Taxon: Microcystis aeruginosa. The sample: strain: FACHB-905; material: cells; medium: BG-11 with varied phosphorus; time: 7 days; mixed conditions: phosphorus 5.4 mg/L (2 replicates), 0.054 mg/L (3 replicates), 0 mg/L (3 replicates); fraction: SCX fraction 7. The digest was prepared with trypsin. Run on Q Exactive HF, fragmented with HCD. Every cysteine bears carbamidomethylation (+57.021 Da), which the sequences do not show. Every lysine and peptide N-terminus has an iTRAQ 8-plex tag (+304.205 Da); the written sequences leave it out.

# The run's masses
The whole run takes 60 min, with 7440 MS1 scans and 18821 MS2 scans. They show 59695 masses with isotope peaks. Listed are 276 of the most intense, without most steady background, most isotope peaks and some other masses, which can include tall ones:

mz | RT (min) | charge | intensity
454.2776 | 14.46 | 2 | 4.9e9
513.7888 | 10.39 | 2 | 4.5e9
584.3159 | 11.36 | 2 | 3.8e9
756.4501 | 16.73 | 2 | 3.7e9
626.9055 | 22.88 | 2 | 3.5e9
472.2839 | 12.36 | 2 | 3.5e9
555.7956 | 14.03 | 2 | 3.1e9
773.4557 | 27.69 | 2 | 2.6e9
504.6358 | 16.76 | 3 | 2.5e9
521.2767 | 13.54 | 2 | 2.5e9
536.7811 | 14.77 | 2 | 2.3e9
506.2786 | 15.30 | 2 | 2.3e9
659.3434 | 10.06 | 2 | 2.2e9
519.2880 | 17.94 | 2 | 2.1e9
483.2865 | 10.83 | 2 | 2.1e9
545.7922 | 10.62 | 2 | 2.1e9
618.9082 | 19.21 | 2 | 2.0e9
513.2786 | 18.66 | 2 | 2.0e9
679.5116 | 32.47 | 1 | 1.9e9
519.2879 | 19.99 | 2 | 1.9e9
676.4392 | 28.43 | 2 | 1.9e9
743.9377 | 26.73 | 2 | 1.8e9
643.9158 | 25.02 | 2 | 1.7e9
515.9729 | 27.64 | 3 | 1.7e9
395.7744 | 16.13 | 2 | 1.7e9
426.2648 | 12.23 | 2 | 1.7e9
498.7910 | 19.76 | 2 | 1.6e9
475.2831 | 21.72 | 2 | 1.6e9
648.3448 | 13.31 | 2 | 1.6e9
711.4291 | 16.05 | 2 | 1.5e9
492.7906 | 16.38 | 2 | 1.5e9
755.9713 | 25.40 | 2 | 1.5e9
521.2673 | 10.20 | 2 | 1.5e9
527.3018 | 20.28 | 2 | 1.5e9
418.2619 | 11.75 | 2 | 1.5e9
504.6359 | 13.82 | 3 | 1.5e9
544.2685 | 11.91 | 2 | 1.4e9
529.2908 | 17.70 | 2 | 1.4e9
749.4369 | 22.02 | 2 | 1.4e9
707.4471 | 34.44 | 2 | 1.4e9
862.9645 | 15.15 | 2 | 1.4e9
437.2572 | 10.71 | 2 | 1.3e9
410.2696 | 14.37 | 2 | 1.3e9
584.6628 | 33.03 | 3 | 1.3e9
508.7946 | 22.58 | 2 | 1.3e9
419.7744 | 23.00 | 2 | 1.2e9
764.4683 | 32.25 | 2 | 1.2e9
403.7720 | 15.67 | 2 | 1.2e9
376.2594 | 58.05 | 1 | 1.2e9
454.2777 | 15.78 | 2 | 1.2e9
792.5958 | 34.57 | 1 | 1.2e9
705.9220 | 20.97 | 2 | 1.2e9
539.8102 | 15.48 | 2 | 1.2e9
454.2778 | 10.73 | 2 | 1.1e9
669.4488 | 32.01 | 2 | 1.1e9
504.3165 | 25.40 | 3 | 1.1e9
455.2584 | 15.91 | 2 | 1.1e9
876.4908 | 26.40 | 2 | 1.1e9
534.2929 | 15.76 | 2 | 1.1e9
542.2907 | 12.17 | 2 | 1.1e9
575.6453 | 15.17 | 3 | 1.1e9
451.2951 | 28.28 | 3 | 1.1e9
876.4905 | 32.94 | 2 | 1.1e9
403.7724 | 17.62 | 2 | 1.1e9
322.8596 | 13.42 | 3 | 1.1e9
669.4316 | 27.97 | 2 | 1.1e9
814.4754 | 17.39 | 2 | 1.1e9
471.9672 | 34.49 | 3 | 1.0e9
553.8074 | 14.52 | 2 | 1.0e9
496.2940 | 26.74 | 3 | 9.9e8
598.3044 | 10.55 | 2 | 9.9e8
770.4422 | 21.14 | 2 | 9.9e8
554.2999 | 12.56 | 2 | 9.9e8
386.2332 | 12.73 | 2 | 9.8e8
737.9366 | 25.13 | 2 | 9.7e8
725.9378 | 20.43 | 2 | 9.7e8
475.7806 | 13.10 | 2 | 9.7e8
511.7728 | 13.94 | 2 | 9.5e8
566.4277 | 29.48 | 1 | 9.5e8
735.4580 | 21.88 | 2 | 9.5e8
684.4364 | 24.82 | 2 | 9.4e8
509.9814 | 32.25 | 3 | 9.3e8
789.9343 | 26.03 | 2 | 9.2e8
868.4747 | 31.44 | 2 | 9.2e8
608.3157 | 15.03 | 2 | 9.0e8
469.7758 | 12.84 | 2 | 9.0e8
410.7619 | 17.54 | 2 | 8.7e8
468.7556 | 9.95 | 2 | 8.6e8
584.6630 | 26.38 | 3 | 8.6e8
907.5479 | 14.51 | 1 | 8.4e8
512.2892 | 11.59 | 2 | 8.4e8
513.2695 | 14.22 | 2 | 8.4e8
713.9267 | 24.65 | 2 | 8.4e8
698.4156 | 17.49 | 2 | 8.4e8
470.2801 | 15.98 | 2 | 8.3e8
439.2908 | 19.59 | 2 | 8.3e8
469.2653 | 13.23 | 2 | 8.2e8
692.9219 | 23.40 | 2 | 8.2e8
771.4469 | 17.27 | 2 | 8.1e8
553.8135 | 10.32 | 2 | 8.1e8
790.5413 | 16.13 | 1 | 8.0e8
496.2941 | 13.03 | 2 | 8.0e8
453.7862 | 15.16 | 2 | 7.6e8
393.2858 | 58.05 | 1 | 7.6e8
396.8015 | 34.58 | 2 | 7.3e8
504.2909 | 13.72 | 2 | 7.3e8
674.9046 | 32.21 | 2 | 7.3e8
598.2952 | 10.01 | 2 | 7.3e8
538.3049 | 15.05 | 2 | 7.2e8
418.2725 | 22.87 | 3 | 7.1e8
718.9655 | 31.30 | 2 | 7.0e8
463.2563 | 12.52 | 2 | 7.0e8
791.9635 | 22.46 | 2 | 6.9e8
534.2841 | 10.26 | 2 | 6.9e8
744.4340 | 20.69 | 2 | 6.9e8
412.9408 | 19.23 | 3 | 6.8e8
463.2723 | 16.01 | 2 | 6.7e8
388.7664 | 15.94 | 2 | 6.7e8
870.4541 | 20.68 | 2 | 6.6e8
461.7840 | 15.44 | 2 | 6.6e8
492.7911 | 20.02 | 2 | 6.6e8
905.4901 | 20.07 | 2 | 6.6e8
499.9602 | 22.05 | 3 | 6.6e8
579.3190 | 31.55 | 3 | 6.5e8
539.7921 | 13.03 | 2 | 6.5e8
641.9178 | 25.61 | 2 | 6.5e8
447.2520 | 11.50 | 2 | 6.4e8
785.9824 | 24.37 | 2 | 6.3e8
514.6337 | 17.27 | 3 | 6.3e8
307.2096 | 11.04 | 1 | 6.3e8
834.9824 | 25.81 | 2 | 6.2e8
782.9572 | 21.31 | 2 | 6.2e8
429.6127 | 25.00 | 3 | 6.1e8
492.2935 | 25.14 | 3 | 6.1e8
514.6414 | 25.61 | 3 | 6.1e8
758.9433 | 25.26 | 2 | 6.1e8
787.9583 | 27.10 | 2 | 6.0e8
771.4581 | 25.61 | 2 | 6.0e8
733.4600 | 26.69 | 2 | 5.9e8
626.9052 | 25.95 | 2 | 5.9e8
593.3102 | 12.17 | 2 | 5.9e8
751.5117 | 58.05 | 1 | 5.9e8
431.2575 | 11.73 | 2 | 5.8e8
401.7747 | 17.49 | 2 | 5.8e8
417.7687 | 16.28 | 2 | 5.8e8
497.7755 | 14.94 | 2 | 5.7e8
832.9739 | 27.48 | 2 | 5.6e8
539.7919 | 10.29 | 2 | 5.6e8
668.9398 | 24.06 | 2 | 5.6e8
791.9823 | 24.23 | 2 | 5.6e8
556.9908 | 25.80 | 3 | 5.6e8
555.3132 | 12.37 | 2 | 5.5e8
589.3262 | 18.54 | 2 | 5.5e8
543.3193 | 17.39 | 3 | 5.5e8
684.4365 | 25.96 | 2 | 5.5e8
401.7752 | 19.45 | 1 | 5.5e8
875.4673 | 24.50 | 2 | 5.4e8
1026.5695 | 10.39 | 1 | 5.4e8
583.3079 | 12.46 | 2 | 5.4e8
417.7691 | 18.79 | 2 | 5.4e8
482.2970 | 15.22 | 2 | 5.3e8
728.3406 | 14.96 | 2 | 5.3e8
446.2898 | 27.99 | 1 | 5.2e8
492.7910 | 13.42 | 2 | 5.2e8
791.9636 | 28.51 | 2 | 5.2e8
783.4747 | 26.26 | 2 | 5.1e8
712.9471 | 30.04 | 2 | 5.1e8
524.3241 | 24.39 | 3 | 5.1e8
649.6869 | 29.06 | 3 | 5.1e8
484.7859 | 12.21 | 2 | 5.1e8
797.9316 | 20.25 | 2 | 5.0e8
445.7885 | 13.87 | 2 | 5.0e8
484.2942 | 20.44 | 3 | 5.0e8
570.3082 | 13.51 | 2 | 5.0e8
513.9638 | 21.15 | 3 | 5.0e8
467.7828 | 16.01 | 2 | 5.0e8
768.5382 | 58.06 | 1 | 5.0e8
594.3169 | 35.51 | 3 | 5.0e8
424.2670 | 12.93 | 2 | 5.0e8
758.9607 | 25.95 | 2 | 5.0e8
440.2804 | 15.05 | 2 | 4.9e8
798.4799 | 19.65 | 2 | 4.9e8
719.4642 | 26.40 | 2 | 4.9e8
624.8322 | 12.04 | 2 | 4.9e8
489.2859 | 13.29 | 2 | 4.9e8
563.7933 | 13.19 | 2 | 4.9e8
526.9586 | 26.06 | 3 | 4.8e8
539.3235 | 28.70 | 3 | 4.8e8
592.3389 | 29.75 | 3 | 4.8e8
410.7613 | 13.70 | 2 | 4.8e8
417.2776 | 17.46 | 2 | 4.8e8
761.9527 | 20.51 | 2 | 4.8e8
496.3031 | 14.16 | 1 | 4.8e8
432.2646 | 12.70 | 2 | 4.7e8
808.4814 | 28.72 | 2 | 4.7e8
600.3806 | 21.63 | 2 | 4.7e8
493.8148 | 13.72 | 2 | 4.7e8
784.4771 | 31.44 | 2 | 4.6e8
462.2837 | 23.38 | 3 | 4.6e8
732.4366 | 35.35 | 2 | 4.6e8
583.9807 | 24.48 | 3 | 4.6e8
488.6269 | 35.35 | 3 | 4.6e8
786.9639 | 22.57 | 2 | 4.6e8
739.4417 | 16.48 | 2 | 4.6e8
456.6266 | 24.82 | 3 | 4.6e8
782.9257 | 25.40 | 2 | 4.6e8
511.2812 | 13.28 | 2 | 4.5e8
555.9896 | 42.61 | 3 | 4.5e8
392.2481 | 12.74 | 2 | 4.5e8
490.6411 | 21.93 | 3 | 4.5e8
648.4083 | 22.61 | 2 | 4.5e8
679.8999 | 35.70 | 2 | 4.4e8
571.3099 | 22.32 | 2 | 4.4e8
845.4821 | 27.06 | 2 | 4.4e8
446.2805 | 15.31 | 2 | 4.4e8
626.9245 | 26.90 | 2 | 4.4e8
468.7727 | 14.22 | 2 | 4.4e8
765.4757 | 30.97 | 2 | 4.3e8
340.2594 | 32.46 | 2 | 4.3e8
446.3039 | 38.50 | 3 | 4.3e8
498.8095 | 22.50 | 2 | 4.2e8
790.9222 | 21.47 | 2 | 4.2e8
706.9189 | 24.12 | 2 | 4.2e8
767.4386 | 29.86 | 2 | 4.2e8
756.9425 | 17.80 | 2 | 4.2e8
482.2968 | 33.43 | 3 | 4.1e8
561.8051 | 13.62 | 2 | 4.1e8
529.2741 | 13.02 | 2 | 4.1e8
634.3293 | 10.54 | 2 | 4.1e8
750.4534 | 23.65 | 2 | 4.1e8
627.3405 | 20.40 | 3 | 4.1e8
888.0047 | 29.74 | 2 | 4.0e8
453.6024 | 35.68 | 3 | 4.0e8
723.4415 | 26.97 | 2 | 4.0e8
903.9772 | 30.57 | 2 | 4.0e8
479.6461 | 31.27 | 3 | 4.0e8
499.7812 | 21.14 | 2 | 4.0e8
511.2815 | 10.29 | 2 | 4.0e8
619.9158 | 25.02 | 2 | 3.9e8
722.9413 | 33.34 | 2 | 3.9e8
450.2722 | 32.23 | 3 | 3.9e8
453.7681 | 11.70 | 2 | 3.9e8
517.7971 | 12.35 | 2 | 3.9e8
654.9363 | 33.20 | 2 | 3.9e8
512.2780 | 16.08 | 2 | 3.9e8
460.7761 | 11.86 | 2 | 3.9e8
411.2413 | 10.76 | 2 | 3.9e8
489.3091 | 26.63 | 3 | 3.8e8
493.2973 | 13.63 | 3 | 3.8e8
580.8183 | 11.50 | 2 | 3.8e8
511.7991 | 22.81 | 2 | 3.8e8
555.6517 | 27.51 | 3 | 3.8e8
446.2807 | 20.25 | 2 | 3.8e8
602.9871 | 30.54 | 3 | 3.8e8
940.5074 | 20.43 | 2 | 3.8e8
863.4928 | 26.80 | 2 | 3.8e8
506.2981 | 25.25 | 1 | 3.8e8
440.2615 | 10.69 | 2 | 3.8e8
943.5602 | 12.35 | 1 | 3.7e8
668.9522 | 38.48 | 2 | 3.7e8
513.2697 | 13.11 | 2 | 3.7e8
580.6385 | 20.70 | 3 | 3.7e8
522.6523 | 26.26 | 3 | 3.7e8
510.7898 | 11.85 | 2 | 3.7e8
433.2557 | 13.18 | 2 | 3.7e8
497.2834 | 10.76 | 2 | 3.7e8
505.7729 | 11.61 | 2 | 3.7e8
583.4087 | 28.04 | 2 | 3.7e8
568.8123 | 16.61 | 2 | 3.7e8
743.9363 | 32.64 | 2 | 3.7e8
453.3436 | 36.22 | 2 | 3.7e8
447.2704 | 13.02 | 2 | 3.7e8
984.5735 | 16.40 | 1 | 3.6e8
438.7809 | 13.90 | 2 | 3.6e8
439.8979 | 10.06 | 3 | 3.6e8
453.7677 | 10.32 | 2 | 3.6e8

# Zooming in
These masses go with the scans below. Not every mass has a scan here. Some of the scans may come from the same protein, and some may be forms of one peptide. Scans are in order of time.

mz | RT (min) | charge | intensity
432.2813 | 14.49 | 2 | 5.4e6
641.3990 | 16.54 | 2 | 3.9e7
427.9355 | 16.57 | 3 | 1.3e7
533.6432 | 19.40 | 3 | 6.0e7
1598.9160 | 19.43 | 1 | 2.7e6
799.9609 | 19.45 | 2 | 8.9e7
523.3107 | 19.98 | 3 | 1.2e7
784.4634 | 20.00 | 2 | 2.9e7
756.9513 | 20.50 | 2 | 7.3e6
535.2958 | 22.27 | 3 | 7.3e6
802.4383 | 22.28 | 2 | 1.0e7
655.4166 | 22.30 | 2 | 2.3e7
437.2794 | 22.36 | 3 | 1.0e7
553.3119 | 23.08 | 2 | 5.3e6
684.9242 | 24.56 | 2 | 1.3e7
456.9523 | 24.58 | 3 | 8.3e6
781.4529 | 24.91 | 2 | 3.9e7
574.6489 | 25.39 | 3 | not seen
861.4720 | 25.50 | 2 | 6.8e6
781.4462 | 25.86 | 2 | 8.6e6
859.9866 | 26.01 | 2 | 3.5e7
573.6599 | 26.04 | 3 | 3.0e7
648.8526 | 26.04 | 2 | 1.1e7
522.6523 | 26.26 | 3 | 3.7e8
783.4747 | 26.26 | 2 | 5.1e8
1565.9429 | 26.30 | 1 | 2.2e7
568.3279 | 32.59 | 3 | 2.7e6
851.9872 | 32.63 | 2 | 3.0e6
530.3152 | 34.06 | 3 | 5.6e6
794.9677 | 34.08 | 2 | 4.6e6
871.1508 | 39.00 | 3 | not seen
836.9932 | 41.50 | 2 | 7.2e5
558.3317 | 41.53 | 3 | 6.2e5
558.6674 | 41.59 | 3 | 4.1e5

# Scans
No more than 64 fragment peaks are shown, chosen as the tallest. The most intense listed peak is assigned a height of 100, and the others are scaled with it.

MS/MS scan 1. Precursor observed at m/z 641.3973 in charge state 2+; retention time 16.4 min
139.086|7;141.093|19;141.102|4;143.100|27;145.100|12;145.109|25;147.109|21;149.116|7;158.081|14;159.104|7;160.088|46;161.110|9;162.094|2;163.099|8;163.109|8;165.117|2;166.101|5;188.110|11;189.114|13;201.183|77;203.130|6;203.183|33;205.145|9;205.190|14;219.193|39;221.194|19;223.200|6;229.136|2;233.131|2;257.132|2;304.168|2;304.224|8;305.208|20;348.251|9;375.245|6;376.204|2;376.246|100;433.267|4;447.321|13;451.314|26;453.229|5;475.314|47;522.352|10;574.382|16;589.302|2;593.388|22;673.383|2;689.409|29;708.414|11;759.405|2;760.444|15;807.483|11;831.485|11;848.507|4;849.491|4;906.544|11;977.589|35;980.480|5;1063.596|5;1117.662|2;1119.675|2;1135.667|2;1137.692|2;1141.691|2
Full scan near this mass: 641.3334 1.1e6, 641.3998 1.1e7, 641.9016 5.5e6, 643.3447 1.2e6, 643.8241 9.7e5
Best match: AVVDAAK - firm, 99%
Labelled peaks: 451.31 [y1], 522.35 [y2], 593.39 [y3], 708.41 [y4], 807.48 [y5], 906.54 [y6], 376.25 [b1], 475.31 [b2], 574.38 [b3], 689.41 [b4], 760.44 [b5], 831.49 [b6], 348.25 [a1], 447.32 [a2], 305.21 [whole tag]

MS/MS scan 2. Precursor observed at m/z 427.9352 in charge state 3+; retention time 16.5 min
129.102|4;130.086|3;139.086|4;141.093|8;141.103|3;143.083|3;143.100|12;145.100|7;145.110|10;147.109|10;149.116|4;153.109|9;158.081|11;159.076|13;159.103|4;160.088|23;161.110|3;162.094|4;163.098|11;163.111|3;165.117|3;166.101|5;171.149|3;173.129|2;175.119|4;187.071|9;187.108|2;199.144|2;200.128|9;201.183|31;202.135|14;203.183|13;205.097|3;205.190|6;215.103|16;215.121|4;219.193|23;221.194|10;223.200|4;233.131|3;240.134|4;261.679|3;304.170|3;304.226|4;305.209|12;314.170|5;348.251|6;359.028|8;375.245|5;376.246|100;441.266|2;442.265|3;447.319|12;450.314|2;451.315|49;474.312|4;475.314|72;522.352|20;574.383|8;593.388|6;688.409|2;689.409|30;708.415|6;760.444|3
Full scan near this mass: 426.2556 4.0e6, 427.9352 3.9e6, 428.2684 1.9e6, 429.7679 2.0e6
The same neutral mass as scan 1, at another charge and at about the same time. Shared peaks include scan 1's b2, b3, b4, b5, y1, y2, y3 and y4.
Best match: AVVDAAK - firm, 99%
Labelled peaks: 451.32 [y1], 522.35 [y2], 261.68 [y2²⁺], 593.39 [y3], 708.42 [y4], 376.25 [b1], 475.31 [b2], 574.38 [b3], 689.41 [b4], 760.44 [b5], 348.25 [a1], 447.32 [a2], 159.08 [int(DA-CO)], 171.15 [int(VV-CO)], 187.07 [int(DA)], 187.11 [int(VD-CO)], 199.14 [int(VV)], 215.10 [int(VD)], 314.17 [int(VVD)], 305.21 [whole tag]

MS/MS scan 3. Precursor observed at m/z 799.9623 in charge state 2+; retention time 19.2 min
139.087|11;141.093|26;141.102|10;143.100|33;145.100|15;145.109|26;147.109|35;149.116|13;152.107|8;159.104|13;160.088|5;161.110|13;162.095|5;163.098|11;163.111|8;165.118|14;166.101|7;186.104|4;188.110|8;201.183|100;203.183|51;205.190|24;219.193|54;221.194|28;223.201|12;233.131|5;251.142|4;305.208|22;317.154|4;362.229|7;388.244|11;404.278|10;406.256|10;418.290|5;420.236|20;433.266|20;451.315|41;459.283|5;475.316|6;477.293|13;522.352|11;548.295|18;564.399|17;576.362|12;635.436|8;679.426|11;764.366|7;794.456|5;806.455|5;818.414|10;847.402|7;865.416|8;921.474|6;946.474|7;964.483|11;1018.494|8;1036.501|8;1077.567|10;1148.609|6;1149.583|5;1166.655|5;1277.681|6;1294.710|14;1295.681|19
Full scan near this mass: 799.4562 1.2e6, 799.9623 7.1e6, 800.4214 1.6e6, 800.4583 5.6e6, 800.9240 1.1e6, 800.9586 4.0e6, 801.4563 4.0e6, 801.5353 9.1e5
Best match: QDSETVLAK - firm, 99%
Labelled peaks: 451.32 [y1], 522.35 [y2], 635.44 [y3], 1166.66 [y8], 433.27 [b1], 548.30 [b2], 764.37 [b4], 865.42 [b5], 964.48 [b6], 1077.57 [b7], 1148.61 [b8], 847.40 [b5-H2O], 946.47 [b6-H2O], 305.21 [whole tag]

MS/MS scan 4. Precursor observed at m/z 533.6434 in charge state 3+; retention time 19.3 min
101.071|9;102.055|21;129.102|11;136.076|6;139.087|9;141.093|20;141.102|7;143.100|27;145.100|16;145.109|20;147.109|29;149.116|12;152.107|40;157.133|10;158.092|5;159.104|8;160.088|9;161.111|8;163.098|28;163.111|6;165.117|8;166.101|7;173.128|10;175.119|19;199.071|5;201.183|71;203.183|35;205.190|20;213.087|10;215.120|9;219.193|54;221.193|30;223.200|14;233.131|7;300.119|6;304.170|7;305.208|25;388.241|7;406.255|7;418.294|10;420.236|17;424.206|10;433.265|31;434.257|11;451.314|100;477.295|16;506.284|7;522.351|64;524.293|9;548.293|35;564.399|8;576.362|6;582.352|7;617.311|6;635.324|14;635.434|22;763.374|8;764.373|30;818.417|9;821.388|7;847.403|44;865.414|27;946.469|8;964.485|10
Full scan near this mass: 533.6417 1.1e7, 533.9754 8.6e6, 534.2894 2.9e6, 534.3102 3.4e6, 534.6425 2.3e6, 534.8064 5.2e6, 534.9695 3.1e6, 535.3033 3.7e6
Same neutral mass as scan 3, in a different charge state and at about the same time. The peaks in common include that scan's b1, b2, b4, b5, b6, y1, y2 and y3.
Best match: QDSETVLAK - firm, 99%
Labelled peaks: 451.31 [y1], 522.35 [y2], 635.43 [y3], 433.27 [b1], 548.29 [b2], 635.32 [b3], 764.37 [b4], 865.41 [b5], 964.49 [b6], 617.31 [b3-H2O], 847.40 [b5-H2O], 946.47 [b6-H2O], 101.07 [imm. Q], 102.06 [imm. E], 305.21 [whole tag]

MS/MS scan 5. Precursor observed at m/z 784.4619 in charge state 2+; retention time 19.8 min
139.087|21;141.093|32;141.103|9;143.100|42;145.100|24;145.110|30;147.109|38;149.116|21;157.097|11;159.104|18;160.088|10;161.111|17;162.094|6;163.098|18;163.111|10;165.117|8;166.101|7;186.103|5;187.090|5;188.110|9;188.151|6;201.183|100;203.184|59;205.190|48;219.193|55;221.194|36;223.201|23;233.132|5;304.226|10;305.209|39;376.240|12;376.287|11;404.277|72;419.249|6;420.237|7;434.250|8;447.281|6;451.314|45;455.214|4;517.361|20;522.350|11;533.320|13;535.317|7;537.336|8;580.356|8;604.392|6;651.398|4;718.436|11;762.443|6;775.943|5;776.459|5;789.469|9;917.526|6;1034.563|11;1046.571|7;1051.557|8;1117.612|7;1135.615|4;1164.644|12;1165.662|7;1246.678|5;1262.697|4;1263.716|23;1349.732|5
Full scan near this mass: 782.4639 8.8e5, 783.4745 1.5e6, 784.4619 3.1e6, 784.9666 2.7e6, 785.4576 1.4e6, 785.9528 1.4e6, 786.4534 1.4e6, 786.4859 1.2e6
Best match: VLSNAQEAK - firm, 99%
Labelled peaks: 451.31 [y1], 522.35 [y2], 651.40 [y3], 1051.56 [y7], 1164.64 [y8], 404.28 [b1], 517.36 [b2], 604.39 [b3], 718.44 [b4], 789.47 [b5], 917.53 [b6], 1046.57 [b7], 1117.61 [b8], 376.29 [a1], 775.94 [p-NH3²⁺], 305.21 [whole tag]

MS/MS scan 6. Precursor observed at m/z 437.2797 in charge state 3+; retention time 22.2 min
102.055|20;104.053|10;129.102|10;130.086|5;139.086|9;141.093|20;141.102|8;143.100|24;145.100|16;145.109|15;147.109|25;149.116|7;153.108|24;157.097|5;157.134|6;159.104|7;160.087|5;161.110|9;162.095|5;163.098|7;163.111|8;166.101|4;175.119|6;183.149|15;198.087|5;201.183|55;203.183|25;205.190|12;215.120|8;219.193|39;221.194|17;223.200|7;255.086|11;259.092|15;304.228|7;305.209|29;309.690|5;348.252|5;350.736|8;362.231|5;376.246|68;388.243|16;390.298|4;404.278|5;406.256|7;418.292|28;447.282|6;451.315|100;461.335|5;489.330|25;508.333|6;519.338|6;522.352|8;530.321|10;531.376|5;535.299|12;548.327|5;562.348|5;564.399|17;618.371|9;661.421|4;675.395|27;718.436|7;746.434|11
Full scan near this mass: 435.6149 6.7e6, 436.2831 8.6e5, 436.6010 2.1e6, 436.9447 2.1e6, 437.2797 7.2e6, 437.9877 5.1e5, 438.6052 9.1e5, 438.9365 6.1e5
Best match: ALEGALK - tentative, 60%; or ALEGAIK - tentative, 40%
Labelled peaks for the first candidate: 451.32 [y1], 564.40 [y2], 376.25 [b1], 489.33 [b2], 618.37 [b3], 675.40 [b4], 746.43 [b5], 348.25 [a1], 461.34 [a2], 718.44 [a5], 102.06 [imm. E], 305.21 [whole tag]

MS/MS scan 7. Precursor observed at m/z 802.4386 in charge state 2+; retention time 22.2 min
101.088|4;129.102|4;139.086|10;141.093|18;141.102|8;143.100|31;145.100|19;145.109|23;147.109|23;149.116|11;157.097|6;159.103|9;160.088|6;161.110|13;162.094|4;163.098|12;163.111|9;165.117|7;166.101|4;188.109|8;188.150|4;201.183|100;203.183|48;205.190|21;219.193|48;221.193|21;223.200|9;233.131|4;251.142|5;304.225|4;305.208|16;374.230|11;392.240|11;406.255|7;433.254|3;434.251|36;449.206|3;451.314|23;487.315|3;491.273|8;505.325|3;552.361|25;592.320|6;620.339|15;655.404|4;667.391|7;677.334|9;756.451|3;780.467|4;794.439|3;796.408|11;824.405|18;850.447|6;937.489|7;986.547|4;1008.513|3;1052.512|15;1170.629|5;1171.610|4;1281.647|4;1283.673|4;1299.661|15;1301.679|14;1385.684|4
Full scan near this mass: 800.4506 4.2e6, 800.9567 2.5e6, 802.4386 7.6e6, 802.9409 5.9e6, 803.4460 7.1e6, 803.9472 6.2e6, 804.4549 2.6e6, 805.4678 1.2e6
Best match: EGEGFIDTK - firm, 99%
Labelled peaks: 451.31 [y1], 552.36 [y2], 667.39 [y3], 780.47 [y4], 1170.63 [y8], 434.25 [b1], 491.27 [b2], 677.33 [b4], 824.41 [b5], 937.49 [b6], 1052.51 [b7], 406.26 [a1], 592.32 [a3], 796.41 [a5], 305.21 [whole tag]

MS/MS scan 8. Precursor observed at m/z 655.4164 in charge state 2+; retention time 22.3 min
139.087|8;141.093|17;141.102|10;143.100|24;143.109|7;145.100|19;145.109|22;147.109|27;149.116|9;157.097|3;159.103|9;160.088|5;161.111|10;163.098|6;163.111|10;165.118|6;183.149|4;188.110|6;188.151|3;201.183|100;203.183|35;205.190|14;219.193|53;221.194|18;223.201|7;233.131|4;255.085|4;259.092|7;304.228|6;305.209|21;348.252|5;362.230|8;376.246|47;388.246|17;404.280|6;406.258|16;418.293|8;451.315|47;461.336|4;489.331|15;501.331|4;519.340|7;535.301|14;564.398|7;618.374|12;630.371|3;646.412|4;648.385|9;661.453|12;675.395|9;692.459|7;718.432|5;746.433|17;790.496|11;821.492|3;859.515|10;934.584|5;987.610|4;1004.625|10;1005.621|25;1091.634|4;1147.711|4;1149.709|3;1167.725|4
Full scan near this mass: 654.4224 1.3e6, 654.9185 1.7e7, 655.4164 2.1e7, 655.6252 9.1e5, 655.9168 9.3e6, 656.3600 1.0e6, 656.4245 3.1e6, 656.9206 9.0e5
Best match: ALEGALK - tentative, 60%; or ALEGAIK - tentative, 40%
Labelled peaks for the first candidate: 451.32 [y1], 564.40 [y2], 692.46 [y4], 821.49 [y5], 934.58 [y6], 376.25 [b1], 489.33 [b2], 618.37 [b3], 675.40 [b4], 746.43 [b5], 859.52 [b6], 348.25 [a1], 461.34 [a2], 718.43 [a5], 646.41 [p-H2O²⁺], 305.21 [whole tag]

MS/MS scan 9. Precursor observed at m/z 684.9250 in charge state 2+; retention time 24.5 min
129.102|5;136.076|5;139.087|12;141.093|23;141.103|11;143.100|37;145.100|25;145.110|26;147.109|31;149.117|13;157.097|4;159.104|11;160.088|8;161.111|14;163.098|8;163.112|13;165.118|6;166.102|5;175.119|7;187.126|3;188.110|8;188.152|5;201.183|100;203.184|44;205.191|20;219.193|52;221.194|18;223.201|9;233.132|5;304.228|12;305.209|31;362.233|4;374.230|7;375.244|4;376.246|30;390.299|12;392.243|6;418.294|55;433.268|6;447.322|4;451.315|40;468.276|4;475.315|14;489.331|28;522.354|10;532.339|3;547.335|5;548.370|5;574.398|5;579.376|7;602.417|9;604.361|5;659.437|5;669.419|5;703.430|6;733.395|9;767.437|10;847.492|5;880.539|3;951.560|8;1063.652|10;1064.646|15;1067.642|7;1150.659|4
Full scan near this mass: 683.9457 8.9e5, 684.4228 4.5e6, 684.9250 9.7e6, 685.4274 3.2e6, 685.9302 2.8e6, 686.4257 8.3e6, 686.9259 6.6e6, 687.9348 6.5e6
Best match: IAIGMGAK - firm, 99%
Labelled peaks: 451.32 [y1], 522.35 [y2], 579.38 [y3], 767.44 [y5], 951.56 [y7], 418.29 [b1], 489.33 [b2], 602.42 [b3], 659.44 [b4], 847.49 [b6], 390.30 [a1], 305.21 [whole tag]

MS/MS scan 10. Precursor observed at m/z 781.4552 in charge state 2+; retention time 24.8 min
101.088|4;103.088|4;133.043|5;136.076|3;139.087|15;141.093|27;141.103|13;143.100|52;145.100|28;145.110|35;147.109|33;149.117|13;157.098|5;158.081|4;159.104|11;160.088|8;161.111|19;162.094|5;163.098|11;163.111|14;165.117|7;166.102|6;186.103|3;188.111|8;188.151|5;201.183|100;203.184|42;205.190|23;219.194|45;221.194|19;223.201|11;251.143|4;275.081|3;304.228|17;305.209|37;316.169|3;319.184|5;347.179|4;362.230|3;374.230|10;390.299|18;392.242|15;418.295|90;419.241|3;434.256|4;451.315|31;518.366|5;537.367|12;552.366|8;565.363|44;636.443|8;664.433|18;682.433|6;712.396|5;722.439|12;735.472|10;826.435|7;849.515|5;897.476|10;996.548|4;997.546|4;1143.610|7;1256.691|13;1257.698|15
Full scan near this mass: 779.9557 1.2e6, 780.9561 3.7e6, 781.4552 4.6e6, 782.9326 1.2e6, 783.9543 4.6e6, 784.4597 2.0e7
Best match: LFVANCTK with an M+1 precursor - firm, 99%
Labelled peaks: 451.32 [y1], 552.37 [y2], 712.40 [y3], 826.44 [y4], 897.48 [y5], 996.55 [y6], 1143.61 [y7], 418.30 [b1], 565.36 [b2], 664.43 [b3], 735.47 [b4], 849.52 [b5], 390.30 [a1], 537.37 [a2], 636.44 [a3], 133.04 [imm. C(cam)], 997.55 [y6 isotope]

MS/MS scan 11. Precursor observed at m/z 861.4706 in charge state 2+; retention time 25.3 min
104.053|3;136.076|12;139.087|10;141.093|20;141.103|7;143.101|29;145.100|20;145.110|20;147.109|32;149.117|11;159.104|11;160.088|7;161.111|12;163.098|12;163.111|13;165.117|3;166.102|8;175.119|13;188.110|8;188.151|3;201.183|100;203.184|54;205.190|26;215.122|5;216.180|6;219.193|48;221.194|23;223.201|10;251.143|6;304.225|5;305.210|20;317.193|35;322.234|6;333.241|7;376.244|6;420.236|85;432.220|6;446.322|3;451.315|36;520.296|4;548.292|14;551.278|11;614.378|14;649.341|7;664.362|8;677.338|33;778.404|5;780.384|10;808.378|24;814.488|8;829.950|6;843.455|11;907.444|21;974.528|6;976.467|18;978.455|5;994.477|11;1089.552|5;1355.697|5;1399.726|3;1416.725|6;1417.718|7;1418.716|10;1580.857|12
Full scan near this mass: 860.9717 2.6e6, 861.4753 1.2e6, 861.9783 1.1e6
Best match: DQEMVSIYK with an M+1 precursor - firm, 99%
Labelled peaks: 451.32 [y1], 614.38 [y2], 814.49 [y4], 420.24 [b1], 548.29 [b2], 677.34 [b3], 808.38 [b4], 907.44 [b5], 994.48 [b6], 976.47 [b6-H2O], 1089.55 [b7-H2O], 520.30 [a2], 649.34 [a3], 780.38 [a4], 104.05 [imm. M], 136.08 [imm. Y], 305.21 [whole tag]

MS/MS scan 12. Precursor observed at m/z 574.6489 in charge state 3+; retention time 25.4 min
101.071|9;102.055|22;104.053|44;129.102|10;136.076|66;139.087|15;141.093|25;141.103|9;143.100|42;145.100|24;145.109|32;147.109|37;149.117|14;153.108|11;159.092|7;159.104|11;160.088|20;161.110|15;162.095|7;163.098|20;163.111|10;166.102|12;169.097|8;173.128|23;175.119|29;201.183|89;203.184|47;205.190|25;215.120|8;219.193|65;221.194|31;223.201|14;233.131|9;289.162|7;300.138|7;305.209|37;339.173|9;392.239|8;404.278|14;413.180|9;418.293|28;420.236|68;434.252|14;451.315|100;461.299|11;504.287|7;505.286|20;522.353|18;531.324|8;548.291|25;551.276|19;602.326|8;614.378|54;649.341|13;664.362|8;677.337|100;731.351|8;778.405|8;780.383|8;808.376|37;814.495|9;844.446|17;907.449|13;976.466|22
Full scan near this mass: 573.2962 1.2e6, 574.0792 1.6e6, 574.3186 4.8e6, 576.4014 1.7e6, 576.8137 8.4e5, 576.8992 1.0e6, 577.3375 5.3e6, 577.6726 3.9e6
Best match: DQEMVSIYK with an M+1 precursor - firm, 99%
Labelled peaks: 451.32 [y1], 614.38 [y2], 814.50 [y4], 420.24 [b1], 548.29 [b2], 677.34 [b3], 808.38 [b4], 907.45 [b5], 976.47 [b6-H2O], 392.24 [a1], 649.34 [a3], 780.38 [a4], 101.07 [imm. Q], 102.06 [imm. E], 104.05 [imm. M], 136.08 [imm. Y], 305.21 [whole tag]

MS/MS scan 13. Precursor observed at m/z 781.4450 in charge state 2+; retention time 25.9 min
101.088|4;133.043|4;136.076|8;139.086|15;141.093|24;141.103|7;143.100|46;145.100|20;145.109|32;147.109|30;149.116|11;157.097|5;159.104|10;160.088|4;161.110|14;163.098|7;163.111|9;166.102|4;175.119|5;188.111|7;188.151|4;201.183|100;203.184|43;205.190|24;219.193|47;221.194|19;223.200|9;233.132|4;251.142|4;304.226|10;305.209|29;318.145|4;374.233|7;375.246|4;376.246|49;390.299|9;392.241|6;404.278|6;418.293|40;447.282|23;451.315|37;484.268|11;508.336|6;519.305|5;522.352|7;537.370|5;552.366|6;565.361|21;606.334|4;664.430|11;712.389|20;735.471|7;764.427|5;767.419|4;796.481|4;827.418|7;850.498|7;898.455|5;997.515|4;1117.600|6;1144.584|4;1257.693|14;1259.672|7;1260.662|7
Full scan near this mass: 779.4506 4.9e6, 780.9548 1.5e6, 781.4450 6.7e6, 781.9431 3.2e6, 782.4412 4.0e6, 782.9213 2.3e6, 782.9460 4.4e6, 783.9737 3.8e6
Best match: LFVAN[Deamidated]CTK - firm, 99%
Labelled peaks: 451.32 [y1], 552.37 [y2], 712.39 [y3], 827.42 [y4], 898.46 [y5], 997.52 [y6], 1144.58 [y7], 418.29 [b1], 565.36 [b2], 664.43 [b3], 735.47 [b4], 850.50 [b5], 390.30 [a1], 537.37 [a2], 133.04 [imm. C(cam)], 305.21 [whole tag]

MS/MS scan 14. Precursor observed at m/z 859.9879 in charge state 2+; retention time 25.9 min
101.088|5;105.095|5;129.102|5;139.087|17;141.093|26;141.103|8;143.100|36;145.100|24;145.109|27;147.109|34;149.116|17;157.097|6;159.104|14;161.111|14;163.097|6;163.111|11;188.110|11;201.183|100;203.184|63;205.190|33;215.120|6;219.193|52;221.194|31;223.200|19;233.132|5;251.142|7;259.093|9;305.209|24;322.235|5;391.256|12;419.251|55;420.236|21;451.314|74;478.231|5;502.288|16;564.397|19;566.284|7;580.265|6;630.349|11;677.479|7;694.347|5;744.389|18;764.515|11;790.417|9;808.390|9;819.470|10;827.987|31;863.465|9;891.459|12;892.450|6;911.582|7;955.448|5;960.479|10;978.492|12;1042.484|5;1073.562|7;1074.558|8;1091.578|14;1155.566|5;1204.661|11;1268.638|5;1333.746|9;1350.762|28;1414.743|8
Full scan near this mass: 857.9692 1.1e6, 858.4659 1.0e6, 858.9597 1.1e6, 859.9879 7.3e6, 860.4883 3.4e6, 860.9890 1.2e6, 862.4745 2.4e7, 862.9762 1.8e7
Best match: NM[Oxidation]QNFSLLK - firm, 99%
Labelled peaks: 451.31 [y1], 564.40 [y2], 677.48 [y3], 764.52 [y4], 911.58 [y5], 419.25 [b1], 566.28 [b2], 694.35 [b3], 808.39 [b4], 955.45 [b5], 1042.48 [b6], 1155.57 [b7], 1268.64 [b8], 502.29 [b2-CH4SO], 630.35 [b3-CH4SO], 744.39 [b4-CH4SO], 891.46 [b5-CH4SO], 978.49 [b6-CH4SO], 391.26 [a1], 827.99 [p-CH4SO²⁺], 305.21 [whole tag]

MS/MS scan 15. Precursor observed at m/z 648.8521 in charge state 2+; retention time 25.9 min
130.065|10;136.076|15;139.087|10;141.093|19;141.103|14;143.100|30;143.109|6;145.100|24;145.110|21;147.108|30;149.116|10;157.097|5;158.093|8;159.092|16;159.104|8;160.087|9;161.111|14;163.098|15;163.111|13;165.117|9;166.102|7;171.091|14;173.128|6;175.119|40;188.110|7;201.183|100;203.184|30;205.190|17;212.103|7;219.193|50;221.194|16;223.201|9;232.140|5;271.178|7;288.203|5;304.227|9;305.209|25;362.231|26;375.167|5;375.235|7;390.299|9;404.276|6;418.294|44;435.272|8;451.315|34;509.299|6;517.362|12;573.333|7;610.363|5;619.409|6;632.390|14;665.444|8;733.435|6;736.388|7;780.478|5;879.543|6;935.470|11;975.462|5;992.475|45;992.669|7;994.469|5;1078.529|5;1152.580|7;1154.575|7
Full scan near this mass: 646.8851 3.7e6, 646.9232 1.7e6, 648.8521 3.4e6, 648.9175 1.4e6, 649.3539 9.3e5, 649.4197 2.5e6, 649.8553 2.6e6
Best match: GPNYWSIR - firm, 98%
Labelled peaks: 175.12 [y1], 288.20 [y2], 375.24 [y3], 935.47 [y7], 362.23 [b1], 573.33 [b3], 736.39 [b4], 158.09 [y1-NH3], 271.18 [y2-NH3], 992.48 [b6-NH3], 375.17 [int(PNY)], 136.08 [imm. Y], 159.09 [imm. W]

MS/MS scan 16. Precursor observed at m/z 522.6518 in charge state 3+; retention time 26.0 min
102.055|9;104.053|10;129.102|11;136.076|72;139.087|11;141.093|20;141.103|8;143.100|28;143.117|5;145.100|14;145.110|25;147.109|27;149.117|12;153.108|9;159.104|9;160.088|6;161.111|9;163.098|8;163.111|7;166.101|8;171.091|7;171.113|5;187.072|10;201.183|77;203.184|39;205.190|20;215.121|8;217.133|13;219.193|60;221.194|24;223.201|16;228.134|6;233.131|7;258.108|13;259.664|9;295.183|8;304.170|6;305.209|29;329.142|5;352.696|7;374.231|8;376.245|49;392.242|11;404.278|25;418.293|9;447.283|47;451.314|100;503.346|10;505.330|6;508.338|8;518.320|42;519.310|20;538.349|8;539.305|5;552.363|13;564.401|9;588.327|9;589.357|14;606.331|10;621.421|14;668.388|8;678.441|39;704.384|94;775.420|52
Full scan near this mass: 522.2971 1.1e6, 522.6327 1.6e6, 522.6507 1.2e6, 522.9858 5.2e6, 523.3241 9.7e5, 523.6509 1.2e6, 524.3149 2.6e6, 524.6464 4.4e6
Best match: AAAADAIGGLK - firm, 99%
Labelled peaks: 451.31 [y1], 564.40 [y2], 621.42 [y3], 678.44 [y4], 376.25 [b1], 447.28 [b2], 518.32 [b3], 589.36 [b4], 704.38 [b5], 775.42 [b6], 228.13 [int(IGG)], 258.11 [int(AAD)], 329.14 [int(AAAD)], 305.21 [whole tag]

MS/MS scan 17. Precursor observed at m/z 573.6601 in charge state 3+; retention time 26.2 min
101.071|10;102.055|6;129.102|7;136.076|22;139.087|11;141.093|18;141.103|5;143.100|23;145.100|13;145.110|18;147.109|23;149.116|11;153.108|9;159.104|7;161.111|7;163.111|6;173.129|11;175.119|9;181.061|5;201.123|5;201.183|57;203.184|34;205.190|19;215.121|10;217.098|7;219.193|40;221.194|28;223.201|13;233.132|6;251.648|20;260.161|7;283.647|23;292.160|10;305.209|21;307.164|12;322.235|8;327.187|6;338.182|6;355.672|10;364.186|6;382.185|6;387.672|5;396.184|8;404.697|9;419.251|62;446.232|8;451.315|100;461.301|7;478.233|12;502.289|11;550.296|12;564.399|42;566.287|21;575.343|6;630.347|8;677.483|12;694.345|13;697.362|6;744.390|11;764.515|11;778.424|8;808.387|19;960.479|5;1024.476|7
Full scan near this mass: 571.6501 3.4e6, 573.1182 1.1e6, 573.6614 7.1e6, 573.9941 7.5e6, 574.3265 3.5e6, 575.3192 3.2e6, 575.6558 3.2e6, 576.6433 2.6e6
Same neutral mass as scan 14, at another charge and at about the same time. Shared peaks include that scan's b1, b2, b3, b4, y1, y2, y3 and y4.
Best match: NM[Oxidation]QNFSLLK - firm, 99%
Labelled peaks: 451.32 [y1], 564.40 [y2], 677.48 [y3], 764.52 [y4], 419.25 [b1], 566.29 [b2], 694.35 [b3], 808.39 [b4], 502.29 [b2-CH4SO], 630.35 [b3-CH4SO], 744.39 [b4-CH4SO], 1024.48 [b6-H2O], 101.07 [imm. Q], 305.21 [whole tag]

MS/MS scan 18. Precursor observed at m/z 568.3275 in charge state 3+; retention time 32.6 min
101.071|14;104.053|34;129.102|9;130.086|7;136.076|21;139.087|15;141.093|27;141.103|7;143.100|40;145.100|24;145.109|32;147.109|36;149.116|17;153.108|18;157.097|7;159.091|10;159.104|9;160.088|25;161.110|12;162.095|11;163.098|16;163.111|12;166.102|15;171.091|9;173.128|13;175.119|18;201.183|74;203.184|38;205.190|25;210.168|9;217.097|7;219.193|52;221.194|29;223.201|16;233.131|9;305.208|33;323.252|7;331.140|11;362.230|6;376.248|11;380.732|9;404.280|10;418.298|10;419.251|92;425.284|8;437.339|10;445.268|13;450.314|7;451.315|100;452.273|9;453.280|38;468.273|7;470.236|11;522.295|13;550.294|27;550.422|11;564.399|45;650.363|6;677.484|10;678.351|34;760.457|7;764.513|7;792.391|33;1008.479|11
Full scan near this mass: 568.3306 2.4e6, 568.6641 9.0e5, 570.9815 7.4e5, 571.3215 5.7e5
Against scan 17, this peptide measures about 16.00 Da lighter. Shared peaks include that scan's b1, y1, y2, y3 and y4. Moved by the same mass: that scan's b2 to 550.29, b3 to 678.35, b4 to 792.39.
Best match: NMQNFSLLK - firm, 99%
Labelled peaks: 451.32 [y1], 564.40 [y2], 677.48 [y3], 764.51 [y4], 419.25 [b1], 550.29 [b2], 678.35 [b3], 792.39 [b4], 1008.48 [b6-H2O], 522.30 [a2], 650.36 [a3], 101.07 [imm. Q], 104.05 [imm. M], 305.21 [whole tag]

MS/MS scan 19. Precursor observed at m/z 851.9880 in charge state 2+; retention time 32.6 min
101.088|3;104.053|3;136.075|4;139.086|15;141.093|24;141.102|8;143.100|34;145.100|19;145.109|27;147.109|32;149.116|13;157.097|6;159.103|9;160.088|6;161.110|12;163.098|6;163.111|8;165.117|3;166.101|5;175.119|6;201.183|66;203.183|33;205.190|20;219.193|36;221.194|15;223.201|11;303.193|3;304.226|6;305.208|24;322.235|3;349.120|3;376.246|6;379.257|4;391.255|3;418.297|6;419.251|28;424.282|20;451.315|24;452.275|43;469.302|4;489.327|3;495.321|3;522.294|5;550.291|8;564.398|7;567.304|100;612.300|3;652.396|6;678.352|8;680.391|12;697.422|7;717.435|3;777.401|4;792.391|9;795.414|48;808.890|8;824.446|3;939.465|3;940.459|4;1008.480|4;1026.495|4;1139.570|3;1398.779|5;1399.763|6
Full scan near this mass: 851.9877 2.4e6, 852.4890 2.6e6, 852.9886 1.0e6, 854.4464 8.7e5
Same neutral mass as scan 18, in a different charge state and at about the same time. The peaks in common include that scan's b1, b2, b3, b4, y1 and y2.
Best match: NMQNFSLLK - good, 90%
Labelled peaks: 451.32 [y1], 564.40 [y2], 419.25 [b1], 550.29 [b2], 678.35 [b3], 792.39 [b4], 939.47 [b5], 1026.50 [b6], 1139.57 [b7], 1008.48 [b6-H2O], 391.26 [a1], 522.29 [a2], 104.05 [imm. M], 305.21 [whole tag]

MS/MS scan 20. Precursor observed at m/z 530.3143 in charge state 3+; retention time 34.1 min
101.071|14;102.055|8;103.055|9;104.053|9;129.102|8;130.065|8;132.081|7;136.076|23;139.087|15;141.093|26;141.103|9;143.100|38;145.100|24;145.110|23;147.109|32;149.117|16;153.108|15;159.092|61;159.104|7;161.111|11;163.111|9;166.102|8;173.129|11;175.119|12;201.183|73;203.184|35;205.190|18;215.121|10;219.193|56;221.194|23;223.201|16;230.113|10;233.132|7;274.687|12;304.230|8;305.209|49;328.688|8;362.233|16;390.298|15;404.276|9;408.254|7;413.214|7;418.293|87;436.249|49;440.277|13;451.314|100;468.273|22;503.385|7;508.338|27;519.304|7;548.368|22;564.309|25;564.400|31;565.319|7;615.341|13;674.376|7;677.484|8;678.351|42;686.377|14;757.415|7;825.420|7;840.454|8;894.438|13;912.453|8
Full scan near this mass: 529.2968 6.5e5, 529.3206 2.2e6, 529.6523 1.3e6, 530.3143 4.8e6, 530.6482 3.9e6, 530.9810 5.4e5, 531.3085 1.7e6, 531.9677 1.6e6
Against scan 18, this peptide measures about 114.04 Da lighter. The peaks in common include scan 18's y1, y2 and y3. Shifted by that mass: that scan's b2 to 436.25 (b1 here), b3 to 564.31 (b2 here), b4 to 678.35 (b3 here).
Best match: MQNFSLLK - firm, 99%
Labelled peaks: 451.31 [y1], 564.40 [y2], 677.48 [y3], 436.25 [b1], 564.31 [b2], 678.35 [b3], 825.42 [b4], 912.45 [b5], 894.44 [b5-H2O], 408.25 [a1], 101.07 [imm. Q], 104.05 [imm. M], 305.21 [whole tag]

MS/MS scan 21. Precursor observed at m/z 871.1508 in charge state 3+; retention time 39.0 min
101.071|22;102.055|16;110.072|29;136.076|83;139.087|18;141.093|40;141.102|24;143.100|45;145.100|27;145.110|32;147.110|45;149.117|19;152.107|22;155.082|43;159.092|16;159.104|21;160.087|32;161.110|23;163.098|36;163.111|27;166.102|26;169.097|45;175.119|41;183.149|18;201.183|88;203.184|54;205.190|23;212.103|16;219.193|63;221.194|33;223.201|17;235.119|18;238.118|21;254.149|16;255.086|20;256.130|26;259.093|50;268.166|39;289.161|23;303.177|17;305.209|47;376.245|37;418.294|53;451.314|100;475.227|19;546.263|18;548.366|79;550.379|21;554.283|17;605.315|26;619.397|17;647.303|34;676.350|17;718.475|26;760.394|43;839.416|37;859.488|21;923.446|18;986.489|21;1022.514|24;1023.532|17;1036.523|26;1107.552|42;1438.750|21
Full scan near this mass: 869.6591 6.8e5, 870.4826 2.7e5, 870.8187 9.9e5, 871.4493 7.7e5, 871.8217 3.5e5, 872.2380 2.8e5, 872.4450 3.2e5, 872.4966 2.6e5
Best match: CIGACGIAPAVVFDGVVAPK with an M+2 precursor - good, 85%
Labelled peaks: 451.31 [y1], 548.37 [y2], 619.40 [y3], 718.48 [y4], 923.45 [b6], 1036.52 [b7], 1107.55 [b8], 305.21 [whole tag]

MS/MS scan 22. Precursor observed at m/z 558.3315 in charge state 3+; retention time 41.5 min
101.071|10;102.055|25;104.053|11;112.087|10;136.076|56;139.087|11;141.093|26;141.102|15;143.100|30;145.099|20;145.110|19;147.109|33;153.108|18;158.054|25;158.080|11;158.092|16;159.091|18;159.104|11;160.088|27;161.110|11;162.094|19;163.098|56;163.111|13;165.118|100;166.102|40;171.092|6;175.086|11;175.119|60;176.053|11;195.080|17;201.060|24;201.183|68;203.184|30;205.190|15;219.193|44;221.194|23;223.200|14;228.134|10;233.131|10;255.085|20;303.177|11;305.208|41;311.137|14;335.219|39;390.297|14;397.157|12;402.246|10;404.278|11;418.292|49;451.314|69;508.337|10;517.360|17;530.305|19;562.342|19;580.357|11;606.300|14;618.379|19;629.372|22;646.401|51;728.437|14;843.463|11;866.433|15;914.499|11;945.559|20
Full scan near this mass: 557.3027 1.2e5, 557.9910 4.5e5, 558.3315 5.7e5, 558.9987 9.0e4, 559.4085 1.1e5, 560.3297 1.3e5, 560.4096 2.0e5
Best match: IVEIADVVQVGAR - firm, 99%
Labelled peaks: 175.12 [y1], 303.18 [y3], 402.25 [y4], 530.31 [y5], 629.37 [y6], 728.44 [y7], 843.46 [y8], 914.50 [y9], 418.29 [b1], 517.36 [b2], 646.40 [b3], 945.56 [b6], 158.09 [y1-NH3], 390.30 [a1], 228.13 [int(VGA)], 101.07 [imm. Q], 102.06 [imm. E], 112.09 [imm. R-NH3]

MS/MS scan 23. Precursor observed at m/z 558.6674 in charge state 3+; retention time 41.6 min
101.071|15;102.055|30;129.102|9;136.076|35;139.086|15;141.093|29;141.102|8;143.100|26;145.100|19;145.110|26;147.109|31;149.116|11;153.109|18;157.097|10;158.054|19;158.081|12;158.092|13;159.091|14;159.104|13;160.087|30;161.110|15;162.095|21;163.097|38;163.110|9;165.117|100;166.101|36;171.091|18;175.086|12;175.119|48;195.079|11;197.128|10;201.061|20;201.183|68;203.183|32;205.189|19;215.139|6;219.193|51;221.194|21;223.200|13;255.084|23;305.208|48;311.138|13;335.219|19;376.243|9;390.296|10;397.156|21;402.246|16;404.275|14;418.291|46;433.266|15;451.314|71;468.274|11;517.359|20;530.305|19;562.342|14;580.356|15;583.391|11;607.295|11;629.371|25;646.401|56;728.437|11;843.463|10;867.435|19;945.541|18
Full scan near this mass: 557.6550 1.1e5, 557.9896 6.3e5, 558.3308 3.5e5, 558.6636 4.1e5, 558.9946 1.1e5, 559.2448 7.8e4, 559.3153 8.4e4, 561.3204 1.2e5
Best match: IVEIADVVQVGAR with an M+1 precursor - firm, 99%
Labelled peaks: 175.12 [y1], 402.25 [y4], 530.31 [y5], 629.37 [y6], 728.44 [y7], 843.46 [y8], 418.29 [b1], 517.36 [b2], 646.40 [b3], 945.54 [b6], 158.09 [y1-NH3], 390.30 [a1], 101.07 [imm. Q], 102.06 [imm. E]

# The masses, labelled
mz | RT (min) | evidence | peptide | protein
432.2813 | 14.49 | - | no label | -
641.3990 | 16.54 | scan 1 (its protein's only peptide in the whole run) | AVVDAAK | mreB (rests on one peptide)
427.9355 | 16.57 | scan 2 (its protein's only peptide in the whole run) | AVVDAAK | mreB (rests on one peptide)
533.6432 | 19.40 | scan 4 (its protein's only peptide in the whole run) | QDSETVLAK | hoxE (rests on one peptide)
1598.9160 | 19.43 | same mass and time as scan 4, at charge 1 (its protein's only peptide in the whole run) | QDSETVLAK | hoxE (rests on one peptide)
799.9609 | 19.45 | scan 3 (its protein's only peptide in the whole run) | QDSETVLAK | hoxE (rests on one peptide)
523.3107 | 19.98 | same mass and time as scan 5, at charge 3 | VLSNAQEAK | glmS
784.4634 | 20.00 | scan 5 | VLSNAQEAK | glmS
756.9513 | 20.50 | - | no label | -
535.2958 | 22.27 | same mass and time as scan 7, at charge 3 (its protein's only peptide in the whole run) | EGEGFIDTK | GUN4-like domain-containing protein (B0JTY6) (rests on one peptide)
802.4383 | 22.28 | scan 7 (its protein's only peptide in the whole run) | EGEGFIDTK | GUN4-like domain-containing protein (B0JTY6) (rests on one peptide)
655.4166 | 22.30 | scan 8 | ALEGALK (I or L uncertain) | glmS
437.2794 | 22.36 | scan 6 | ALEGALK (I or L uncertain) | glmS
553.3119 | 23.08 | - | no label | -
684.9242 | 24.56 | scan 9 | IAIGMGAK | Alanine dehydrogenase (B0JK70)
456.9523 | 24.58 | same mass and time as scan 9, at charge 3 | IAIGMGAK | Alanine dehydrogenase (B0JK70)
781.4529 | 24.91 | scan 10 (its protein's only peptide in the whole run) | LFVANCTK with an M+1 precursor | psbV (rests on one peptide)
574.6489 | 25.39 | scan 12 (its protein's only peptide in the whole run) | DQEMVSIYK with an M+1 precursor | ntcA (rests on one peptide)
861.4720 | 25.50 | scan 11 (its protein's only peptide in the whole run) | DQEMVSIYK with an M+1 precursor | ntcA (rests on one peptide)
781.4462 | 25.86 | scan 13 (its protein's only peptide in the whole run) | LFVAN[Deamidated]CTK | psbV (rests on one peptide)
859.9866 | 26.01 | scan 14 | NM[Oxidation]QNFSLLK | ccmA
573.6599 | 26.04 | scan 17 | NM[Oxidation]QNFSLLK | ccmA
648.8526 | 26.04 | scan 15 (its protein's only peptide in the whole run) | GPNYWSIR | cphA (rests on one peptide)
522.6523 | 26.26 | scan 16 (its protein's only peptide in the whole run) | AAAADAIGGLK | nblB (rests on one peptide)
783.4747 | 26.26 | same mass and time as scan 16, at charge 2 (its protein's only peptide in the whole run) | AAAADAIGGLK | nblB (rests on one peptide)
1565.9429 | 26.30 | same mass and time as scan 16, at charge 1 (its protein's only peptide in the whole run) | AAAADAIGGLK | nblB (rests on one peptide)
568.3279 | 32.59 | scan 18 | NMQNFSLLK | ccmA
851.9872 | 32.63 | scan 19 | NMQNFSLLK | ccmA
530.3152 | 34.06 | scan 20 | MQNFSLLK | ccmA
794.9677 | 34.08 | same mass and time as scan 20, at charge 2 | MQNFSLLK | ccmA
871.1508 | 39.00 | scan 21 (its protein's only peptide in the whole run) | CIGACGIAPAVVFDGVVAPK with an M+2 precursor | hoxE (rests on one peptide)
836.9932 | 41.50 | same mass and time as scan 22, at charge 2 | IVEIADVVQVGAR | ccmA
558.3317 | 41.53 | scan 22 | IVEIADVVQVGAR | ccmA
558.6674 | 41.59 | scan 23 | IVEIADVVQVGAR with an M+1 precursor | ccmA

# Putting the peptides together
- Scans 3, 4 and 21: 2 peptides of Putative bidirectional hydrogenase diaphorase subunit (hoxE, B0JFG8). These scans cover residues 135-163 of its 169 residues.
- Scans 5, 6 and 8: 2 peptides of Glutamine--fructose-6-phosphate aminotransferase [isomerizing] (glmS, B0JIM9). These scans cover residues 504-510 and 554-562 of its 633 residues.
- Scans 14, 17, 18, 19, 20, 22 and 23: 3 peptides of Carboxysome formation protein (ccmA, B0JPE1). These scans cover residues 181-202 of its 351 residues.